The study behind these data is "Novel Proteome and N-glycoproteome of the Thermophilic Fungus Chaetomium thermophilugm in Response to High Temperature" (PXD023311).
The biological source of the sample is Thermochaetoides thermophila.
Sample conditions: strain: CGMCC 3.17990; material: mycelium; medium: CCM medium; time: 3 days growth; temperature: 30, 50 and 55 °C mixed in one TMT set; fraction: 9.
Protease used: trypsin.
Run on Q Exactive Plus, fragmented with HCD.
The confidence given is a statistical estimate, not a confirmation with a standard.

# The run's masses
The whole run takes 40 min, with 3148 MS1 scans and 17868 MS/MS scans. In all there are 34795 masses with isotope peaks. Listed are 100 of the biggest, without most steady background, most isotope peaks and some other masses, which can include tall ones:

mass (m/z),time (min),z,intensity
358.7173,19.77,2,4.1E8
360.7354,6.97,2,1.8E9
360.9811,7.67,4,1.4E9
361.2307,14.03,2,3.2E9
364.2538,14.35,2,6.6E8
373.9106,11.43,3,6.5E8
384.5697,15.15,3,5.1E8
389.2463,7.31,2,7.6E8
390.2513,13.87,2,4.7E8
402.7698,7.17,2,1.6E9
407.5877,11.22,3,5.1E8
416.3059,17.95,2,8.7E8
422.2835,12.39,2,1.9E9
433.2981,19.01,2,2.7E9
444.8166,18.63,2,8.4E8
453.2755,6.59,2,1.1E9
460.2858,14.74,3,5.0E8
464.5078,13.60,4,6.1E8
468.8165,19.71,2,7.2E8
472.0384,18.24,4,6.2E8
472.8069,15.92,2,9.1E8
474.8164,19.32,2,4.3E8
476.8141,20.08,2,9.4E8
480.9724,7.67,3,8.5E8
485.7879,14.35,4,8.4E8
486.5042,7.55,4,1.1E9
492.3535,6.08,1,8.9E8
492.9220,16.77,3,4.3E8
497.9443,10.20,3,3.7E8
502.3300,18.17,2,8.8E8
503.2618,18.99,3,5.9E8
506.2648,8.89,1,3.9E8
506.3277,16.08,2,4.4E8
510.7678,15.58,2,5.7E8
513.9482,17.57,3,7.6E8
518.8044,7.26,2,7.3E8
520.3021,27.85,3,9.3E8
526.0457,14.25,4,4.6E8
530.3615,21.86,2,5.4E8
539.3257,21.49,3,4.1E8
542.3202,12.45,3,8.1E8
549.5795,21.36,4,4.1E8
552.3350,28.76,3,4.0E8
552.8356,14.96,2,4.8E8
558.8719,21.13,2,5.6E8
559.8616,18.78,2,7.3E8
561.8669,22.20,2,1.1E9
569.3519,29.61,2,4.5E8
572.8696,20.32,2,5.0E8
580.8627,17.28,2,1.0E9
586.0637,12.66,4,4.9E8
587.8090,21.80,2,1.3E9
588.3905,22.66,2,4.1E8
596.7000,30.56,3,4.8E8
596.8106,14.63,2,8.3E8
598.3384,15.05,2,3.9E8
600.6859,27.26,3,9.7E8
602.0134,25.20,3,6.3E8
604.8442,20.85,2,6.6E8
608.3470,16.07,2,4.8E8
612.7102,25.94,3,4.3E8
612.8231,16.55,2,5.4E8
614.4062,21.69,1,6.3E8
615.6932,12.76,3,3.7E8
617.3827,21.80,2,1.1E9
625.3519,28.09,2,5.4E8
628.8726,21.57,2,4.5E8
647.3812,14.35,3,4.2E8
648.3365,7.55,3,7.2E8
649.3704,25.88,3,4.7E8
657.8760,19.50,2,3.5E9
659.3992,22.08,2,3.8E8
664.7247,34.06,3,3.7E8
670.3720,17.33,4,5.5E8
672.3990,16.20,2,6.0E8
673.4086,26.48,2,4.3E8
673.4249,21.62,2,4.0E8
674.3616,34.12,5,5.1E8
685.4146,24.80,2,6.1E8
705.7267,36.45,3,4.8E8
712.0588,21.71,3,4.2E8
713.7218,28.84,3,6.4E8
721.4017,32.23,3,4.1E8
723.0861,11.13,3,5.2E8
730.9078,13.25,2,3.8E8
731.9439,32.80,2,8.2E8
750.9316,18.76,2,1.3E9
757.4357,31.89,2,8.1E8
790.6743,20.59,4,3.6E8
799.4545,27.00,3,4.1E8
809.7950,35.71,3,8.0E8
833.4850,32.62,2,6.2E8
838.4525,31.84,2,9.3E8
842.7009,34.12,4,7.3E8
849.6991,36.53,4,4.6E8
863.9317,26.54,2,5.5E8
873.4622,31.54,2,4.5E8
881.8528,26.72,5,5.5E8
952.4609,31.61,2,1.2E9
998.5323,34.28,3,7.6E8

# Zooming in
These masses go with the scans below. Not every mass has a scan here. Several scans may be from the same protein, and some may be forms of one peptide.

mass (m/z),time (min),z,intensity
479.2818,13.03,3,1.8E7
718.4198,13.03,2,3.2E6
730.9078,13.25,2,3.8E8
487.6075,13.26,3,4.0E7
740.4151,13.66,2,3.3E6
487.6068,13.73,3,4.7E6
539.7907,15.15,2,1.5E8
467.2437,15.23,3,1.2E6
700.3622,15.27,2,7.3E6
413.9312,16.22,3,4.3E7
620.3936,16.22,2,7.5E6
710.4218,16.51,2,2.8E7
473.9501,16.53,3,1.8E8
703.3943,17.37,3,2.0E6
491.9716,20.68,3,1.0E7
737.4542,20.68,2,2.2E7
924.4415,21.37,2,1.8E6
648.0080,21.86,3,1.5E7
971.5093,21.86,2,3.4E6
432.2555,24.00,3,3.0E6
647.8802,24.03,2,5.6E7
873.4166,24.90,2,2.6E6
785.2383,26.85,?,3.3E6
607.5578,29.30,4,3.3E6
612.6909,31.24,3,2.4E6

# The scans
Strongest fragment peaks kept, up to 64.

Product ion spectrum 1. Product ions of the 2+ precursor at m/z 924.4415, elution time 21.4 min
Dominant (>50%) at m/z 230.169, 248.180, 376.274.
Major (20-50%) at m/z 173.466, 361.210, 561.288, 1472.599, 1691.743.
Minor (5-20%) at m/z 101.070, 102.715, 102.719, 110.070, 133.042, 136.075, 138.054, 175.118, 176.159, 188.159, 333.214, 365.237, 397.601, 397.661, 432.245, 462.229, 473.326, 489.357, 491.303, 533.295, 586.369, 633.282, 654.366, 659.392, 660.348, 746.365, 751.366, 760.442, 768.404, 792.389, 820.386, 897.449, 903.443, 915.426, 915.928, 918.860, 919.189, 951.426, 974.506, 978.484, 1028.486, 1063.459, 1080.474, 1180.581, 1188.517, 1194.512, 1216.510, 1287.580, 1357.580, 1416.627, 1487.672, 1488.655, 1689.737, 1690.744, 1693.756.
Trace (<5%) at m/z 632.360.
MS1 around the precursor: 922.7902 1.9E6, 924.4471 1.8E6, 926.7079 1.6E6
Explained peaks: 133.042 is C(cam) immonium, 136.075 is Y immonium, 230.169 is whole tag, 333.214 is a1+, 361.210 is b1+, 376.274 is y1+, 432.245 is b2+, 491.303 is y2+, 533.295 is a3+, 561.288 is b3+, 632.360 is a4+, 654.366 is y3+, 660.348 is b4+, 768.404 is y4+, 792.389 is a5+, 820.386 is b5+, 897.449 is y5+, 915.426 is p-H2O++, 915.928 is p-NH3++, 951.426 is b6+, 1028.486 is y6+, 1080.474 is b7+, 1188.517 is y7+, 1194.512 is b8+, 1287.580 is y8+, 1357.580 is b9+, 1416.627 is y9+, 1472.599 is b10+, 1487.672 is y10+
Peptide call: (+229.16)-MAEVC(+57.02)MENYDK(+229.16)
Est. probability: 0.99

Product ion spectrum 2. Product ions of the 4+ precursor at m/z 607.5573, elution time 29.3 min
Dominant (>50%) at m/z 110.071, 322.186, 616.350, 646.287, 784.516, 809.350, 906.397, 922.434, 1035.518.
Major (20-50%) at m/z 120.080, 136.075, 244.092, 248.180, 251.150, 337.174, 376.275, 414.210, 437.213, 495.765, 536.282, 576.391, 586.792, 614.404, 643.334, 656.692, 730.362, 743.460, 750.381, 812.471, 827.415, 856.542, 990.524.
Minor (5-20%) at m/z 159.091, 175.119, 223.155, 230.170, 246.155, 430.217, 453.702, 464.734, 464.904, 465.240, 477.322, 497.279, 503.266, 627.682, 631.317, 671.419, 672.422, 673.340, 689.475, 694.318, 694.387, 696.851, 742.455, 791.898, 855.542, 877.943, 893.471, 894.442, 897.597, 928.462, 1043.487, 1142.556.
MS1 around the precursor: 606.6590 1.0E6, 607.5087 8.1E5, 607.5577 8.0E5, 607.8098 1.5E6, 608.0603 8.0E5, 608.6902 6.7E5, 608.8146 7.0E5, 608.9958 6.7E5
Explained peaks: 110.071 is H immonium, 120.080 is F immonium, 136.075 is Y immonium, 175.119 is y1+, 223.155 is LH-CO internal, 230.170 is whole tag, 251.150 is LH internal, 322.186 is y2+, 337.174 is y5++, 414.210 is y7++, 437.213 is y3+, 464.734 is y8++, 464.904 is y12+++, 465.240 is y8++ iso1, 503.266 is a3+, 536.282 is y4+, 586.792 is b8++, 631.317 is b15+++, 643.334 is b9++, 646.287 is b4+, 673.340 is y5+, 696.851 is y12++, 730.362 is y6+, 750.381 is b11++, 791.898 is b12-H2O++, 809.350 is b5+, 827.415 is y7+, 877.943 is b14++, 894.442 is a6+, 922.434 is b6+, 928.462 is y8+, 1035.518 is b7+, 1043.487 is y9+, 1142.556 is y10+
Peptide call: (+229.16)-DGEDYLLHLVDTPGHVDFR
Est. probability: 0.99

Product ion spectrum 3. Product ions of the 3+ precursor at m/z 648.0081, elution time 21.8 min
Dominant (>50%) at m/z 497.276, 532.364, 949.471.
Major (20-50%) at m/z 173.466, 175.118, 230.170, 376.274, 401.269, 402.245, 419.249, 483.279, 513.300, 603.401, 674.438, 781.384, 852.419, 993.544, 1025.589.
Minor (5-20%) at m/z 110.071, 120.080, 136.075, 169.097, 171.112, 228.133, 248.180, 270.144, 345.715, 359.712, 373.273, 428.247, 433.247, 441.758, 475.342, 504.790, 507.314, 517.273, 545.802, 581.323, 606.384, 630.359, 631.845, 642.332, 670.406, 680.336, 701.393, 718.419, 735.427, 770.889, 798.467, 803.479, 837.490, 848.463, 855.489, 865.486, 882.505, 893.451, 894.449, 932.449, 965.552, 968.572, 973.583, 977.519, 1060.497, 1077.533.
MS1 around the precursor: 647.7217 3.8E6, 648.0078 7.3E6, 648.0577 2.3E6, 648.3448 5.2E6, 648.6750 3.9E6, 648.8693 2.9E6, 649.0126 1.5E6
Explained peaks: 120.080 is F immonium, 136.075 is Y immonium, 169.097 is PA internal, 175.118 is y1+, 228.133 is LN internal, 230.170 is whole tag, 270.144 is PAT internal, 359.712 is b4++, 402.245 is y3+, 433.247 is b5++, 497.276 is b6++, 517.273 is y4+, 545.802 is b7++, 581.323 is b8++, 630.359 is b3-NH3+, 631.845 is b9++, 642.332 is p-NH3+++, 680.336 is y5+, 701.393 is b4-NH3+, 718.419 is b4+, 770.889 is b11++, 781.384 is y6+, 837.490 is a5+, 848.463 is b5-NH3+, 852.419 is y7+, 865.486 is b5+, 932.449 is y8-NH3+, 949.471 is y8+, 965.552 is a6+, 993.544 is b6+, 1060.497 is y9-NH3+, 1077.533 is y9+
Peptide call: (+229.16)-RFNAFQPATYDLNR
Est. probability: 0.99

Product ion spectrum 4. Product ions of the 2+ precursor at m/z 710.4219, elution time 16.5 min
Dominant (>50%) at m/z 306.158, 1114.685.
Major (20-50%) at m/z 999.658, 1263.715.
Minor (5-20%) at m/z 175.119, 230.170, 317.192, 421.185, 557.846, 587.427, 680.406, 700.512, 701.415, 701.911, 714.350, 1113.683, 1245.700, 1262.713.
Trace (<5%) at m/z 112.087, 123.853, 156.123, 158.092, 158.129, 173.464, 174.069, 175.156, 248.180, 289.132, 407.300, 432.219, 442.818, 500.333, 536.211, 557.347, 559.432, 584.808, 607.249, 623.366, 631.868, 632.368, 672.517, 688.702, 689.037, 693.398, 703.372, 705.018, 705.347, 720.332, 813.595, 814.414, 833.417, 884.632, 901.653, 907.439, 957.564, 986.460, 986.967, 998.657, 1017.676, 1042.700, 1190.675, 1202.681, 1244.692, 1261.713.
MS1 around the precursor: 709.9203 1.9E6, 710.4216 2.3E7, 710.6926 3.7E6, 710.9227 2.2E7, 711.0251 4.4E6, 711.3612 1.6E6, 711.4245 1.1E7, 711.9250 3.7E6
Explained peaks: 112.087 is R-NH3 immonium, 158.092 is y1-NH3+, 175.119 is y1+, 230.170 is whole tag, 289.132 is y2-NH3+, 306.158 is y2+, 421.185 is y3+, 442.818 is b4++, 500.333 is b5++, 536.211 is y4+, 557.846 is b6++, 559.432 is a1+, 587.427 is b1+, 607.249 is y5+, 623.366 is b7++, 672.517 is a2+, 700.512 is b2+, 701.415 is p-H2O++, 701.911 is p-NH3++, 720.332 is y6+, 813.595 is b3+, 833.417 is y7+, 884.632 is b4+, 999.658 is b5+, 1114.685 is b6+
Peptide call: (+229.16)-K(+229.16)LLADDMR
Est. probability: 0.99

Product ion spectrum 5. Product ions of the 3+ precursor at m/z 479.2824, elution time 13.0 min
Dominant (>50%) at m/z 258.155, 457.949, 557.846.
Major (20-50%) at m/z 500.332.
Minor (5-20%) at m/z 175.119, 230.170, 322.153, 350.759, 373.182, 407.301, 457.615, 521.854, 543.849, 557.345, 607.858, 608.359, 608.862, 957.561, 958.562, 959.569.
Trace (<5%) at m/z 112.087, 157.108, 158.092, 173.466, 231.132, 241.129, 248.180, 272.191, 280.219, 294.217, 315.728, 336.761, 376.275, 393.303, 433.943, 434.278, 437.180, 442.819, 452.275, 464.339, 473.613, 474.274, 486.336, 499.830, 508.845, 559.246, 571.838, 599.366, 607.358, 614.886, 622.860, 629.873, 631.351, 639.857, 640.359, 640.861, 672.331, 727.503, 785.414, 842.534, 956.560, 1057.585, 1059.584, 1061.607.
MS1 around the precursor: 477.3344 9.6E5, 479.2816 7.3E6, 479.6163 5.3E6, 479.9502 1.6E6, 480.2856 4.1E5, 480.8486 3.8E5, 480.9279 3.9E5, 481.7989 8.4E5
Relative to scan 4, the neutral mass is about 16.00 Da heavier. Shared peaks include that scan's b4++, b5++, b6++ and y1+. Shifted by that mass: scan 4's y2+ to 322.153, y3+ to 437.180.
Explained peaks: 112.087 is R-NH3 immonium, 157.108 is y1-H2O+, 158.092 is y1-NH3+, 175.119 is y1+, 230.170 is whole tag, 258.155 is y2-CH4SO+, 294.217 is b1++, 322.153 is y2+, 350.759 is b2++, 373.182 is y3-CH4SO+, 407.301 is b3++, 437.180 is y3+, 442.819 is b4++, 457.949 is p-CH4SO+++, 500.332 is b5++, 557.846 is b6++, 559.246 is y5-CH4SO+, 672.331 is y6-CH4SO+, 785.414 is y7-CH4SO+
Peptide call: (+229.16)-K(+229.16)LLADDM(+15.99)R
Est. probability: 0.99

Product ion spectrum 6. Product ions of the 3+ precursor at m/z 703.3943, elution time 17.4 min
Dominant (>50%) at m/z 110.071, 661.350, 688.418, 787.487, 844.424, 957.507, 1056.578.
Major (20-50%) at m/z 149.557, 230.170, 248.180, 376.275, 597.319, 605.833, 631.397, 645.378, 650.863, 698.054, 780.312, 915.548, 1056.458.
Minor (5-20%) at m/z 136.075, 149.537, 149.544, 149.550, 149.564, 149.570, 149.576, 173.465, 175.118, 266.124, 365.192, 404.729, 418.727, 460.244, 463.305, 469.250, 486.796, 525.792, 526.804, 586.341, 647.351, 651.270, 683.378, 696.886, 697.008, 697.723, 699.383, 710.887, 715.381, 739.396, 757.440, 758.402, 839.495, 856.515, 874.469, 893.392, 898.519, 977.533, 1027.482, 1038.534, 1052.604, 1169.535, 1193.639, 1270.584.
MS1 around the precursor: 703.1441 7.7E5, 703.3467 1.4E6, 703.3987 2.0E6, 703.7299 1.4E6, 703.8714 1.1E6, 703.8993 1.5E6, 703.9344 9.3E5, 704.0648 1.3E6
Explained peaks: 110.071 is H immonium, 230.170 is whole tag, 266.124 is HQ internal, 365.192 is VHQ internal, 376.275 is y1+, 463.305 is y2+, 526.804 is y8++, 586.341 is b3+, 597.319 is b8++, 631.397 is y4+, 661.350 is b9++, 688.418 is y5+, 697.723 is p-NH3+++, 698.054 is p-NH3+++ iso1, 710.887 is b10++, 715.381 is b4+, 739.396 is b11++, 787.487 is y6+, 844.424 is b5+, 898.519 is y7-NH3+, 915.548 is y7+, 957.507 is b6+, 1052.604 is y8+, 1056.578 is b7+, 1193.639 is b8+
Peptide call: (+229.16)-EVQEEIVHQVGPASK(+229.16)
Est. probability: 0.99

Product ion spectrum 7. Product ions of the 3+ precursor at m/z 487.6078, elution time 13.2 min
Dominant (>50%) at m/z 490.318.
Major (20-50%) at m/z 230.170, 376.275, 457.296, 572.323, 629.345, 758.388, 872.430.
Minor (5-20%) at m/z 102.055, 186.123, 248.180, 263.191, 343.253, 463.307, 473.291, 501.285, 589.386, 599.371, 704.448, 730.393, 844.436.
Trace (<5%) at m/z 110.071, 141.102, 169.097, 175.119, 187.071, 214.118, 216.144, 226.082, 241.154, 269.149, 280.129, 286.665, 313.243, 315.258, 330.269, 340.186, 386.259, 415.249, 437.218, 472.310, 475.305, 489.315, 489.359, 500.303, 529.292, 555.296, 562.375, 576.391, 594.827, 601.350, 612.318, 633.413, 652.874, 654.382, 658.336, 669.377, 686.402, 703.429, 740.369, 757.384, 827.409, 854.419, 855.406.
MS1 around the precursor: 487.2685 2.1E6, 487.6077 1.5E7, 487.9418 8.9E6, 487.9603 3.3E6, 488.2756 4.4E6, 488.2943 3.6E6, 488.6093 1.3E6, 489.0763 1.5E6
Explained peaks: 102.055 is E immonium, 186.123 is NV-CO internal, 187.071 is GE internal, 214.118 is NV internal, 230.170 is whole tag, 315.258 is a1+, 343.253 is b1+, 376.275 is y1+, 457.296 is b2+, 472.310 is y2-H2O+, 473.291 is y2-NH3+, 490.318 is y2+, 555.296 is b3-NH3+, 572.323 is b3+, 589.386 is y3+, 601.350 is a4+, 612.318 is b4-NH3+, 629.345 is b4+, 686.402 is y4-NH3+, 703.429 is y4+, 730.393 is a5+, 740.369 is b5-H2O+, 758.388 is b5+, 844.436 is a6+, 854.419 is b6-H2O+, 855.406 is b6-NH3+, 872.430 is b6+
Peptide call: (+229.16)-LNN(+0.98)GENVNK(+229.16)
Est. probability: 0.99

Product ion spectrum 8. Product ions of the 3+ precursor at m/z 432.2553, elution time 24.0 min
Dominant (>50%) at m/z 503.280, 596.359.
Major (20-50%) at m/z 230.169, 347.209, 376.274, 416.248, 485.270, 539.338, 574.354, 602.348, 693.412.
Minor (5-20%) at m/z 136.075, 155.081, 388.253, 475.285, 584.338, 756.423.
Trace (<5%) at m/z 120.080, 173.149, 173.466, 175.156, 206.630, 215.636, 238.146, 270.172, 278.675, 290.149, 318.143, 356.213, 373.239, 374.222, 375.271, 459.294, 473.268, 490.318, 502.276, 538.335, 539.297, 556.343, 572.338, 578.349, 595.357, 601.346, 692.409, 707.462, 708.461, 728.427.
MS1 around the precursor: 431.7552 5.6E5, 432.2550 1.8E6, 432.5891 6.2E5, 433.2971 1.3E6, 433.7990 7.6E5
Explained peaks: 136.075 is Y immonium, 155.081 is PG internal, 230.169 is whole tag, 270.172 is y2++, 318.143 is PGY internal, 347.209 is y4++, 376.274 is y1+, 388.253 is a1+, 416.248 is b1+, 475.285 is a2+, 485.270 is b2-H2O+, 503.280 is b2+, 539.338 is y2+, 574.354 is a3+, 578.349 is y3-H2O+, 584.338 is b3-H2O+, 596.359 is y3+, 602.348 is b3+, 693.412 is y4+, 728.427 is a5+, 756.423 is b5+
Peptide call: (+229.16)-WSVPGYK(+229.16)
Est. probability: 0.99

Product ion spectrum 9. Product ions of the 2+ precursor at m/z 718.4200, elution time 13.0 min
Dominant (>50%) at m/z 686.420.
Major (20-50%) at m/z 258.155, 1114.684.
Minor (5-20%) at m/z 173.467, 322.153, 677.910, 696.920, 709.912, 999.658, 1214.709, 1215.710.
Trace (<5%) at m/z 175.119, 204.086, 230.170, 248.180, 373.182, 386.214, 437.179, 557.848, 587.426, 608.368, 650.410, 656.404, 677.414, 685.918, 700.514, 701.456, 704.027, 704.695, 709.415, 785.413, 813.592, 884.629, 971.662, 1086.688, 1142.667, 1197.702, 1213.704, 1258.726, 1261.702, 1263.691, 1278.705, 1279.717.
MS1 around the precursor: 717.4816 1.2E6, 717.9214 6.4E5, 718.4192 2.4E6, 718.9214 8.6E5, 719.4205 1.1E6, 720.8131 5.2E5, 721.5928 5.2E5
Same neutral mass as scan 5, at another charge and at about the same time. The peaks in common include scan 5's b6++, y1+, y2+ and y3+.
Explained peaks: 175.119 is y1+, 230.170 is whole tag, 258.155 is y2-CH4SO+, 322.153 is y2+, 373.182 is y3-CH4SO+, 437.179 is y3+, 557.848 is b6++, 587.426 is b1+, 686.420 is p-CH4SO++, 700.514 is b2+, 709.415 is p-H2O++, 709.912 is p-NH3++, 785.413 is y7-CH4SO+, 813.592 is b3+, 884.629 is b4+, 971.662 is a5+, 999.658 is b5+, 1086.688 is a6+, 1114.684 is b6+
Peptide call: (+229.16)-K(+229.16)LLADDM(+15.99)R
Est. probability: 0.99

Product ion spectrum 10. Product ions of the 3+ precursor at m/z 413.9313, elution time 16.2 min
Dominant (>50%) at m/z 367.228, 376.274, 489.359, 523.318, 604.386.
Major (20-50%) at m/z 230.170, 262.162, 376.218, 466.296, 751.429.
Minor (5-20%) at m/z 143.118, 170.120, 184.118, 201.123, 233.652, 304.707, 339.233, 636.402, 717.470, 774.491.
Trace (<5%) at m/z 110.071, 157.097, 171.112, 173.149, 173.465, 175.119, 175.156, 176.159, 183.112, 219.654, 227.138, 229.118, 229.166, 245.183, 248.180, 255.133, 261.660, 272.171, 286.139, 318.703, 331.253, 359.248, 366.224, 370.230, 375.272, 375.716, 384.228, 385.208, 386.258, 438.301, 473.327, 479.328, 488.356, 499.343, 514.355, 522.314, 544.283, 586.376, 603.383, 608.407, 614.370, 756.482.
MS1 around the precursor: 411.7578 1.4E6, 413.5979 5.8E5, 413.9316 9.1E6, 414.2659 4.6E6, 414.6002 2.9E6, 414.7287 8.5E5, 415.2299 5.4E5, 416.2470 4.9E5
Explained peaks: 110.071 is H immonium, 143.118 is GL-CO internal, 157.097 is VG internal, 171.112 is GL internal, 184.118 is b1++, 201.123 is LD-CO internal, 229.118 is LD internal, 230.170 is whole tag, 233.652 is b2++, 245.183 is y2++, 262.162 is b3++, 286.139 is GLD internal, 318.703 is b4++, 339.233 is a1+, 359.248 is y1-NH3+, 367.228 is b1+, 376.218 is b5++, 376.274 is y1+, 385.208 is VGLD internal, 438.301 is a2+, 466.296 is b2+, 489.359 is y2+, 523.318 is b3+, 586.376 is y3-H2O+, 604.386 is y3+, 608.407 is a4+, 636.402 is b4+, 717.470 is y4+, 751.429 is b5+, 756.482 is y5-H2O+, 774.491 is y5+
Peptide call: (+229.16)-HVGLDIK(+229.16)
Est. probability: 0.99

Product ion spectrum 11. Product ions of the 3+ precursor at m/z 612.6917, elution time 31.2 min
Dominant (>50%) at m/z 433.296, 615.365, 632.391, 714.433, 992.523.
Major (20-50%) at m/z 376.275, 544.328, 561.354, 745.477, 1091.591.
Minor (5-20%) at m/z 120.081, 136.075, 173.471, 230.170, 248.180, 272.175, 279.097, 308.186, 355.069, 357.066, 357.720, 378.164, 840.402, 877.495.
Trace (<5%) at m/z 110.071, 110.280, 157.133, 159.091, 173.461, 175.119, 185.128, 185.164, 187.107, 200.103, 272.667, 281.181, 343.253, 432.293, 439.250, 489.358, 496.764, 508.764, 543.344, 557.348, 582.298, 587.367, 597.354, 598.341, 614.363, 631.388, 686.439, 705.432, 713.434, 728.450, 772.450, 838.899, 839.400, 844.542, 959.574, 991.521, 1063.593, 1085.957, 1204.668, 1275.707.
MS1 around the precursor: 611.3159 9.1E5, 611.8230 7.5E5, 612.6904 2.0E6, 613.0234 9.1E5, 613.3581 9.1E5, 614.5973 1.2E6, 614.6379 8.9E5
Explained peaks: 136.075 is Y immonium, 157.133 is IA-CO internal, 185.128 is IA internal, 200.103 is AQ internal, 230.170 is whole tag, 272.667 is y3-NH3++, 279.097 is YD internal, 281.181 is y3++, 308.186 is y4-NH3++, 343.253 is b1+, 376.275 is y1+, 378.164 is VYD internal, 433.296 is y2+, 543.344 is y3-H2O+, 544.328 is b3+, 561.354 is y3+, 587.367 is a4+, 597.354 is b4-H2O+, 598.341 is b4-NH3+, 615.365 is b4+, 632.391 is y4+, 686.439 is a5+, 714.433 is b5+, 728.450 is y5-NH3+, 745.477 is y5+, 844.542 is y6+, 877.495 is b6+, 959.574 is y7+, 992.523 is b7+, 1063.593 is a8+, 1091.591 is b8+, 1204.668 is b9+, 1275.707 is b10+
Peptide call: (+229.16)-ISNAVYDVIAQGK(+229.16)
Est. probability: 0.99

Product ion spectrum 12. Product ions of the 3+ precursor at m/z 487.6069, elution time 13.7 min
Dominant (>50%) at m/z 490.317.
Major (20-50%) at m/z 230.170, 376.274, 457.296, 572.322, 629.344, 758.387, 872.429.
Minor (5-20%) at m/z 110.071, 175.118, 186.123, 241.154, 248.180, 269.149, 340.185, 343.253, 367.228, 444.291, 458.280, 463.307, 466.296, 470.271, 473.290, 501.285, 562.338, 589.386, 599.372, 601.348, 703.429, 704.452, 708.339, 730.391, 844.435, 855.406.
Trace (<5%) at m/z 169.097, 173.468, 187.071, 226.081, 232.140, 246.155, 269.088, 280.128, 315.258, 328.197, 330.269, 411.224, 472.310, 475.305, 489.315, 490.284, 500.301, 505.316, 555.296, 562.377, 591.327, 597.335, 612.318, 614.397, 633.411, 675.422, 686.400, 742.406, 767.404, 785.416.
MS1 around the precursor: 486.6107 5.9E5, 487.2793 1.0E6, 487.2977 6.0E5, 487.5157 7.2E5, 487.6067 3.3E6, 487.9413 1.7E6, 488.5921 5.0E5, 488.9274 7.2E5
Same precursor as scan 7. The peaks in common include that scan's b3+, b4+, b5+, b6+, y1+, y2+, y3+ and y4+.
Explained peaks: 187.071 is GE internal, 230.170 is whole tag, 315.258 is a1+, 343.253 is b1+, 376.274 is y1+, 457.296 is b2+, 472.310 is y2-H2O+, 473.290 is y2-NH3+, 490.317 is y2+, 555.296 is b3-NH3+, 572.322 is b3+, 589.386 is y3+, 601.348 is a4+, 612.318 is b4-NH3+, 629.344 is b4+, 686.400 is y4-NH3+, 703.429 is y4+, 730.391 is a5+, 758.387 is b5+, 844.435 is a6+, 855.406 is b6-NH3+, 872.429 is b6+
Peptide call: (+229.16)-LNN(+0.98)GENVNK(+229.16)
Est. probability: 0.85
Other contenders: (+229.16)-LN(+0.98)NGENVNK(+229.16) (0.10)
The doubt is over which residue is modified.

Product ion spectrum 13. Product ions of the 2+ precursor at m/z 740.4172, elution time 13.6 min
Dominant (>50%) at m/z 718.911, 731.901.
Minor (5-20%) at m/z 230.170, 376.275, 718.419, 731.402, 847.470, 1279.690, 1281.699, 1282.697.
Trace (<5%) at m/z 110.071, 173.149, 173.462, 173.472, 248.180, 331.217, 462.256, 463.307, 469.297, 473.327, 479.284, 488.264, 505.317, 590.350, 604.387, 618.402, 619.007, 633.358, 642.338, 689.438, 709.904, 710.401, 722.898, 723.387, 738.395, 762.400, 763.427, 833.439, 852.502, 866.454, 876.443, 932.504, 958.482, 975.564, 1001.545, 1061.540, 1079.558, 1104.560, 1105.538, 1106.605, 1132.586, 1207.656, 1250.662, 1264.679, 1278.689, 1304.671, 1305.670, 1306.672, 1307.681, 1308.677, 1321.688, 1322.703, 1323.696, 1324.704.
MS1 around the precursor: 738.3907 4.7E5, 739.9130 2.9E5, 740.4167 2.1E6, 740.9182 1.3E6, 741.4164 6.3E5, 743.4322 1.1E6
Explained peaks: nothing assigned
Peptide call: no reliable match

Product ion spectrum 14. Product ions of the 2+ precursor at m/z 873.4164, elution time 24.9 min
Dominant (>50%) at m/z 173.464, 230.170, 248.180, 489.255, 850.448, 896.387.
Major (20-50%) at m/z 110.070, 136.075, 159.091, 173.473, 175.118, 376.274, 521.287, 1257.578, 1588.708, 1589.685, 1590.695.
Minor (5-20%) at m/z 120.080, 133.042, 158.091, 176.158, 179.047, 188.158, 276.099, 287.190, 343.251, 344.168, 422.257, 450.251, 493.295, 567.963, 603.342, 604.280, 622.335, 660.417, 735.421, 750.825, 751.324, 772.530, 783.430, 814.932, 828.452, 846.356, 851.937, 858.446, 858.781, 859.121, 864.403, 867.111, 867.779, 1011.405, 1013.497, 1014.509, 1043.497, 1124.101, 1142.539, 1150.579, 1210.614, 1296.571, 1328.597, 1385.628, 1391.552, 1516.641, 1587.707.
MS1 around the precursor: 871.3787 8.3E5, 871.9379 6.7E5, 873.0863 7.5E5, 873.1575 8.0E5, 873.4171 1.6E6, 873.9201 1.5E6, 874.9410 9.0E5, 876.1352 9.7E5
Explained peaks: 136.075 is Y immonium, 158.091 is y1-NH3+, 159.091 is W immonium, 175.118 is y1+, 230.170 is whole tag, 287.190 is b1+, 344.168 is y2-NH3+, 422.257 is a2+, 450.251 is b2+, 489.255 is y4+, 493.295 is a3+, 521.287 is b3+, 604.280 is y5+, 622.335 is b4+, 735.421 is b5+, 850.448 is b6+, 864.403 is p-H2O++, 896.387 is y7+, 1011.405 is y8+, 1013.497 is b7+, 1014.509 is b7+ iso1, 1142.539 is b8+, 1257.578 is b9+, 1296.571 is y11+, 1328.597 is b10+, 1385.628 is b11+
Peptide call: (+229.16)-GYATLDYEDAGWR
Est. probability: 0.99

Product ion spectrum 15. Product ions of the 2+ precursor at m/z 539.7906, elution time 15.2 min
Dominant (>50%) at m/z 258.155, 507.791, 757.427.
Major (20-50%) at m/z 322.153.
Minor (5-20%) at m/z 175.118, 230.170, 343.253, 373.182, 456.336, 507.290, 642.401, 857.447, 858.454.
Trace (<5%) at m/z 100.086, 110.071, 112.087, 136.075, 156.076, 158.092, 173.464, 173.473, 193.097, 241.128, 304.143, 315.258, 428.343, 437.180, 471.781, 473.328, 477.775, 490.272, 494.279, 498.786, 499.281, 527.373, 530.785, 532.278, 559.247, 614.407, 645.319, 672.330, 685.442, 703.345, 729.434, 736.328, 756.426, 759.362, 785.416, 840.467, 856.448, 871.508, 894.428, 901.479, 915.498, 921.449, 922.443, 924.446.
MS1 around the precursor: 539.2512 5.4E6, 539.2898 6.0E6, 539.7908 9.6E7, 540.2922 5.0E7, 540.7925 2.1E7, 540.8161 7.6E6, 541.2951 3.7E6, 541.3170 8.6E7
Against scan 5, this peptide measures about 357.26 Da lighter. Recurring here: scan 5's y1+, y2+ and y3+.
Explained peaks: 112.087 is R-NH3 immonium, 158.092 is y1-NH3+, 175.118 is y1+, 230.170 is whole tag, 258.155 is y2-CH4SO+, 304.143 is y2-H2O+, 315.258 is a1+, 322.153 is y2+, 343.253 is b1+, 373.182 is y3-CH4SO+, 428.343 is a2+, 437.180 is y3+, 456.336 is b2+, 507.791 is p-CH4SO++, 527.373 is b3+, 530.785 is p-H2O++, 559.247 is y5-CH4SO+, 614.407 is a4+, 642.401 is b4+, 672.330 is y6-CH4SO+, 729.434 is a5+, 736.328 is y6+, 757.427 is b5+, 840.467 is b6-CH4SO+
Peptide call: (+229.16)-LLADDM(+15.99)R
Est. probability: 0.99

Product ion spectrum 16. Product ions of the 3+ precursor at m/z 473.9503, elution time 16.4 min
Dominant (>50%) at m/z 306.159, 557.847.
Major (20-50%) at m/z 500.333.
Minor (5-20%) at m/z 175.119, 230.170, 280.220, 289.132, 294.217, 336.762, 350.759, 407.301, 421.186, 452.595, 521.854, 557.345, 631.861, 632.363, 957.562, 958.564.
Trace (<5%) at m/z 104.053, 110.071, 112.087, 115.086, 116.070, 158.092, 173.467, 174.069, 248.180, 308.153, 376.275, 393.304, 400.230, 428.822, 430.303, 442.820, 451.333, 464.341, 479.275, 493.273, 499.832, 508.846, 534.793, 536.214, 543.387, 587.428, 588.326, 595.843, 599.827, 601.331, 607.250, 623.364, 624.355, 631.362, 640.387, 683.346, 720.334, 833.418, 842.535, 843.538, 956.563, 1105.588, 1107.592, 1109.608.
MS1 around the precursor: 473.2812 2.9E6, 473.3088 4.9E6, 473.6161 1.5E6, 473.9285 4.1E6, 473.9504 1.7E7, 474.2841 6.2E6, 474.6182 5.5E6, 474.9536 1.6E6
The same neutral mass as scan 4, in a different charge state and at about the same time. Recurring here: scan 4's b7++, y1+, y2+, y3+, y4+, y5+, y6+ and y7+.
Explained peaks: 104.053 is M immonium, 112.087 is R-NH3 immonium, 158.092 is y1-NH3+, 175.119 is y1+, 230.170 is whole tag, 289.132 is y2-NH3+, 294.217 is b1++, 306.159 is y2+, 350.759 is b2++, 407.301 is b3++, 421.186 is y3+, 442.820 is b4++, 500.333 is b5++, 536.214 is y4+, 557.847 is b6++, 587.428 is b1+, 607.250 is y5+, 623.364 is b7++, 720.334 is y6+, 833.418 is y7+
Peptide call: (+229.16)-K(+229.16)LLADDMR
Est. probability: 0.99

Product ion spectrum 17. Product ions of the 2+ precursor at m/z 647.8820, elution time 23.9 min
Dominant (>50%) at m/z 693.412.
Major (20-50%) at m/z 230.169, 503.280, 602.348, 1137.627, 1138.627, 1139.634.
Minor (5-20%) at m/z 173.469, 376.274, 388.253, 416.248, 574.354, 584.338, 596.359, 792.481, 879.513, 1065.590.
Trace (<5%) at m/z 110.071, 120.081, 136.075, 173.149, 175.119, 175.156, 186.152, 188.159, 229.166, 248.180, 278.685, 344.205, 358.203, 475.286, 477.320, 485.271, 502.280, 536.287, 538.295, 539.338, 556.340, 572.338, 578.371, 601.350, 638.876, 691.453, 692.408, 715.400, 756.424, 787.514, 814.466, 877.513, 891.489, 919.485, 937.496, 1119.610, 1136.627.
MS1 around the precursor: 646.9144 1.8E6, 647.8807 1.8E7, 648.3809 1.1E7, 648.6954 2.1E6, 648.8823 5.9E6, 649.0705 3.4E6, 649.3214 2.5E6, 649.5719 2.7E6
Same neutral mass as scan 8, in a different charge state and at about the same time. Shared peaks include scan 8's b1+, b2+, b3+, b5+, y1+, y2+, y3+ and y4+.
Explained peaks: 136.075 is Y immonium, 230.169 is whole tag, 376.274 is y1+, 388.253 is a1+, 416.248 is b1+, 475.286 is a2+, 485.271 is b2-H2O+, 503.280 is b2+, 539.338 is y2+, 574.354 is a3+, 584.338 is b3-H2O+, 596.359 is y3+, 602.348 is b3+, 638.876 is p-H2O++, 693.412 is y4+, 756.424 is b5+, 792.481 is y5+, 879.513 is y6+, 891.489 is a6+, 919.485 is b6+
Peptide call: (+229.16)-WSVPGYK(+229.16)
Est. probability: 0.99

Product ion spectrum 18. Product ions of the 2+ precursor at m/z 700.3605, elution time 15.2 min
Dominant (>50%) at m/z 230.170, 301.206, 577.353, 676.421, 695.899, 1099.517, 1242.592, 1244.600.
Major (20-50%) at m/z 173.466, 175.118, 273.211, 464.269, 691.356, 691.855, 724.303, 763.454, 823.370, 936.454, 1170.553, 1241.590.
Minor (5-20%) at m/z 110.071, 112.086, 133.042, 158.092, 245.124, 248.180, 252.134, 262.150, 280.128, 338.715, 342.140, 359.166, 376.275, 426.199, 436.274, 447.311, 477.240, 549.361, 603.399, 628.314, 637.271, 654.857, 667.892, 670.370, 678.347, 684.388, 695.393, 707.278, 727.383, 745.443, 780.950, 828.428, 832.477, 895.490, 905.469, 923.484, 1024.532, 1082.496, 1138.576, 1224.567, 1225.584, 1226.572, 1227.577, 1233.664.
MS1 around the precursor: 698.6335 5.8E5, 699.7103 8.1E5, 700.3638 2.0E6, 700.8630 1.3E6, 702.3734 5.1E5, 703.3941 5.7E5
Explained peaks: 112.086 is R-NH3 immonium, 133.042 is C(cam) immonium, 158.092 is y1-NH3+, 175.118 is y1+, 230.170 is whole tag, 245.124 is y2-NH3+, 262.150 is y2+, 273.211 is a1+, 301.206 is b1+, 359.166 is y3-NH3+, 436.274 is a2+, 464.269 is b2+, 477.240 is y4+, 549.361 is a3+, 577.353 is b3+, 637.271 is y5+, 676.421 is b4+, 691.356 is p-H2O++, 691.855 is p-NH3++, 707.278 is y6-NH3+, 724.303 is y6+, 745.443 is b5-H2O+, 763.454 is b5+, 823.370 is y7+, 895.490 is a6+, 905.469 is b6-H2O+, 923.484 is b6+, 936.454 is y8+, 1024.532 is b7+, 1082.496 is y9-NH3+, 1099.517 is y9+, 1138.576 is b8+
Peptide call: (+229.16)-AYLVSC(+57.02)TNSR
Est. probability: 0.99

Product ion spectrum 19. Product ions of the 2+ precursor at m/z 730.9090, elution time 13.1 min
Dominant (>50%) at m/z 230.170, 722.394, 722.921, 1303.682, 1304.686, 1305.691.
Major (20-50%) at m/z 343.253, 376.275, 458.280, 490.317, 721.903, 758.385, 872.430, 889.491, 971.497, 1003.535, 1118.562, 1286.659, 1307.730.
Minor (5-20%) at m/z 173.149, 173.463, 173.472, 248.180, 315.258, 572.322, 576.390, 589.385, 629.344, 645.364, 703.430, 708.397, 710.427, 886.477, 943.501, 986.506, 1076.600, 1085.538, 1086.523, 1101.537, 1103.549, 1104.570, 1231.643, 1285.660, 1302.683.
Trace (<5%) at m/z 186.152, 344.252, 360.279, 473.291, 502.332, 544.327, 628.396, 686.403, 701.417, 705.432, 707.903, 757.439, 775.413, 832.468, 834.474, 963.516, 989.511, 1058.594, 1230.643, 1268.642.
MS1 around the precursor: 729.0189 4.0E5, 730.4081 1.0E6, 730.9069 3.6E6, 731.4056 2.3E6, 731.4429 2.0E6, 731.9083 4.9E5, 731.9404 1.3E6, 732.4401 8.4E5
The same neutral mass as scan 7, in a different charge state and at about the same time. A modification may sit on another residue here, which would move the fragments between the two sites. The peaks in common include scan 7's b3+, b4+, b5+, b6+, y1+, y2+, y3+ and y4+.
Explained peaks: 230.170 is whole tag, 315.258 is a1+, 343.253 is b1+, 376.275 is y1+, 458.280 is b2+, 473.291 is y2-NH3+, 490.317 is y2+, 544.327 is a3+, 572.322 is b3+, 589.385 is y3+, 629.344 is b4+, 686.403 is y4-NH3+, 703.430 is y4+, 721.903 is p-H2O++, 722.394 is p-NH3++, 758.385 is b5+, 832.468 is y5+, 872.430 is b6+, 889.491 is y6+, 943.501 is a7+, 971.497 is b7+, 986.506 is y7-NH3+, 1003.535 is y7+, 1085.538 is b8+, 1101.537 is y8-NH3+, 1118.562 is y8+
Peptide call: (+229.16)-LN(+0.98)NGENVNK(+229.16)
Est. probability: 0.99

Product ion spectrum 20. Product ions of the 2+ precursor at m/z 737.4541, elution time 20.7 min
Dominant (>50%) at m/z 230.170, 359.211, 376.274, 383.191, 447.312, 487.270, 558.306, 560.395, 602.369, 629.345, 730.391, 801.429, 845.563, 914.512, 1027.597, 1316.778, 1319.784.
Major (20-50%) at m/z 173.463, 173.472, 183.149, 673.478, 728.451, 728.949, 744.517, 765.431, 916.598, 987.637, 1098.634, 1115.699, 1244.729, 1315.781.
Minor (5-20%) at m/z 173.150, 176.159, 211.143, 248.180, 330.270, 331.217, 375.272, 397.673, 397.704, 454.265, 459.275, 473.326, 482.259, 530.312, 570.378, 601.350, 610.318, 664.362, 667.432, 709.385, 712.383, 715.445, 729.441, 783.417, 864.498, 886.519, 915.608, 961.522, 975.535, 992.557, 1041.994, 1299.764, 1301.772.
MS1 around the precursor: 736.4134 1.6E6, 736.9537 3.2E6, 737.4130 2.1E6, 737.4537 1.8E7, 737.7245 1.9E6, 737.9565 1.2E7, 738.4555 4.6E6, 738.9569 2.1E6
Explained peaks: 230.170 is whole tag, 331.217 is a1+, 359.211 is b1+, 376.274 is y1+, 447.312 is y2+, 459.275 is a2+, 487.270 is b2+, 530.312 is a3+, 558.306 is b3+, 560.395 is y3+, 601.350 is a4+, 629.345 is b4+, 673.478 is y4+, 712.383 is b5-H2O+, 728.451 is p-H2O++, 728.949 is p-H2O++ iso1, 730.391 is b5+, 744.517 is y5+, 783.417 is b6-H2O+, 801.429 is b6+, 845.563 is y6+, 886.519 is a7+, 914.512 is b7+, 916.598 is y7+, 987.637 is y8+, 1027.597 is b8+, 1098.634 is b9+, 1115.699 is y9+
Peptide call: (+229.16)-EQAATAILAK(+229.16)
Est. probability: 0.99

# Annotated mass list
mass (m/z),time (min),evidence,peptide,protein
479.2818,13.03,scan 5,(+229.16)-K(+229.16)LLADDM(+15.99)R,SH3b domain-containing protein (G0RZV2)
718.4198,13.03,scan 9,(+229.16)-K(+229.16)LLADDM(+15.99)R,SH3b domain-containing protein (G0RZV2)
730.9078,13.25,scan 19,(+229.16)-LN(+0.98)NGENVNK(+229.16),SH3b domain-containing protein (G0RZV2)
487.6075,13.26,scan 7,(+229.16)-LNN(+0.98)GENVNK(+229.16),SH3b domain-containing protein (G0RZV2)
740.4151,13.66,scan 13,not assigned,-
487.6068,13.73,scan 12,(+229.16)-LNN(+0.98)GENVNK(+229.16) (site uncertain),SH3b domain-containing protein (G0RZV2)
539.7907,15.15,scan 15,(+229.16)-LLADDM(+15.99)R,SH3b domain-containing protein (G0RZV2)
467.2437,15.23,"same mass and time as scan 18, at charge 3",(+229.16)-AYLVSC(+57.02)TNSR,"Homoaconitase, mitochondrial (G0SHD0)"
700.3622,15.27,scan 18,(+229.16)-AYLVSC(+57.02)TNSR,"Homoaconitase, mitochondrial (G0SHD0)"
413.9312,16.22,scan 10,(+229.16)-HVGLDIK(+229.16),"Isocitrate dehydrogenase [NAD] subunit 1, mitochondrial (G0SC38)"
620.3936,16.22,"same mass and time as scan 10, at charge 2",(+229.16)-HVGLDIK(+229.16),"Isocitrate dehydrogenase [NAD] subunit 1, mitochondrial (G0SC38)"
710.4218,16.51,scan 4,(+229.16)-K(+229.16)LLADDMR,SH3b domain-containing protein (G0RZV2)
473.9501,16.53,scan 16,(+229.16)-K(+229.16)LLADDMR,SH3b domain-containing protein (G0RZV2)
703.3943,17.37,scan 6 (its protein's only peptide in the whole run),(+229.16)-EVQEEIVHQVGPASK(+229.16),Alb1-domain-containing protein (G0S7U8) (rests on one peptide)
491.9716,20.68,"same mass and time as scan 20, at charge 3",(+229.16)-EQAATAILAK(+229.16),"Homoaconitase, mitochondrial (G0SHD0)"
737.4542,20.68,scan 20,(+229.16)-EQAATAILAK(+229.16),"Homoaconitase, mitochondrial (G0SHD0)"
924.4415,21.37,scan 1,(+229.16)-MAEVC(+57.02)MENYDK(+229.16),"Homoaconitase, mitochondrial (G0SHD0)"
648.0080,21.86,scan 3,(+229.16)-RFNAFQPATYDLNR,"ATP synthase subunit d, mitochondrial (G0S1Q8)"
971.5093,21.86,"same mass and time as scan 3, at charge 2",(+229.16)-RFNAFQPATYDLNR,"ATP synthase subunit d, mitochondrial (G0S1Q8)"
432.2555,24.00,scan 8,(+229.16)-WSVPGYK(+229.16),"ATP synthase subunit d, mitochondrial (G0S1Q8)"
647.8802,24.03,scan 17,(+229.16)-WSVPGYK(+229.16),"ATP synthase subunit d, mitochondrial (G0S1Q8)"
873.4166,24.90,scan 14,(+229.16)-GYATLDYEDAGWR,GTPase-like protein (G0S9R9)
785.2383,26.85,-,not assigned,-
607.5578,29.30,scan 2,(+229.16)-DGEDYLLHLVDTPGHVDFR,GTPase-like protein (G0S9R9)
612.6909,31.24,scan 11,(+229.16)-ISNAVYDVIAQGK(+229.16),"Isocitrate dehydrogenase [NAD] subunit 1, mitochondrial (G0SC38)"

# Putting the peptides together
- Scans 1, 18 and 20: 3 peptides of Homoaconitase, mitochondrial (CTHT_0069590, G0SHD0, Chaetomium thermophilum). These scans cover residues 400-409, 640-650 and 675-684 of its 791 residues.
- Scans 2 and 14: 2 peptides of GTPase-like protein (CTHT_0046920, G0S9R9, Chaetomium thermophilum). These scans cover residues 182-200 and 588-600 of its 718 residues.
- Scans 3, 8 and 17: 2 peptides of ATP synthase subunit d, mitochondrial (CTHT_0014470, G0S1Q8, Chaetomium thermophilum). These scans cover residues 74-87 and 158-164 of its 173 residues.
- Scans 4, 5, 7, 9, 12, 15, 16 and 19: 3 peptides of SH3b domain-containing protein (CTHT_0004310, G0RZV2, Chaetomium thermophilum). These scans cover residues 159-166 and 211-219 of its 263 residues.
- Scans 10 and 11: 2 peptides of Isocitrate dehydrogenase [NAD] subunit 1, mitochondrial (CTHT_0055800, G0SC38, Chaetomium thermophilum). These scans cover residues 318-324 and 354-366 of its 393 residues.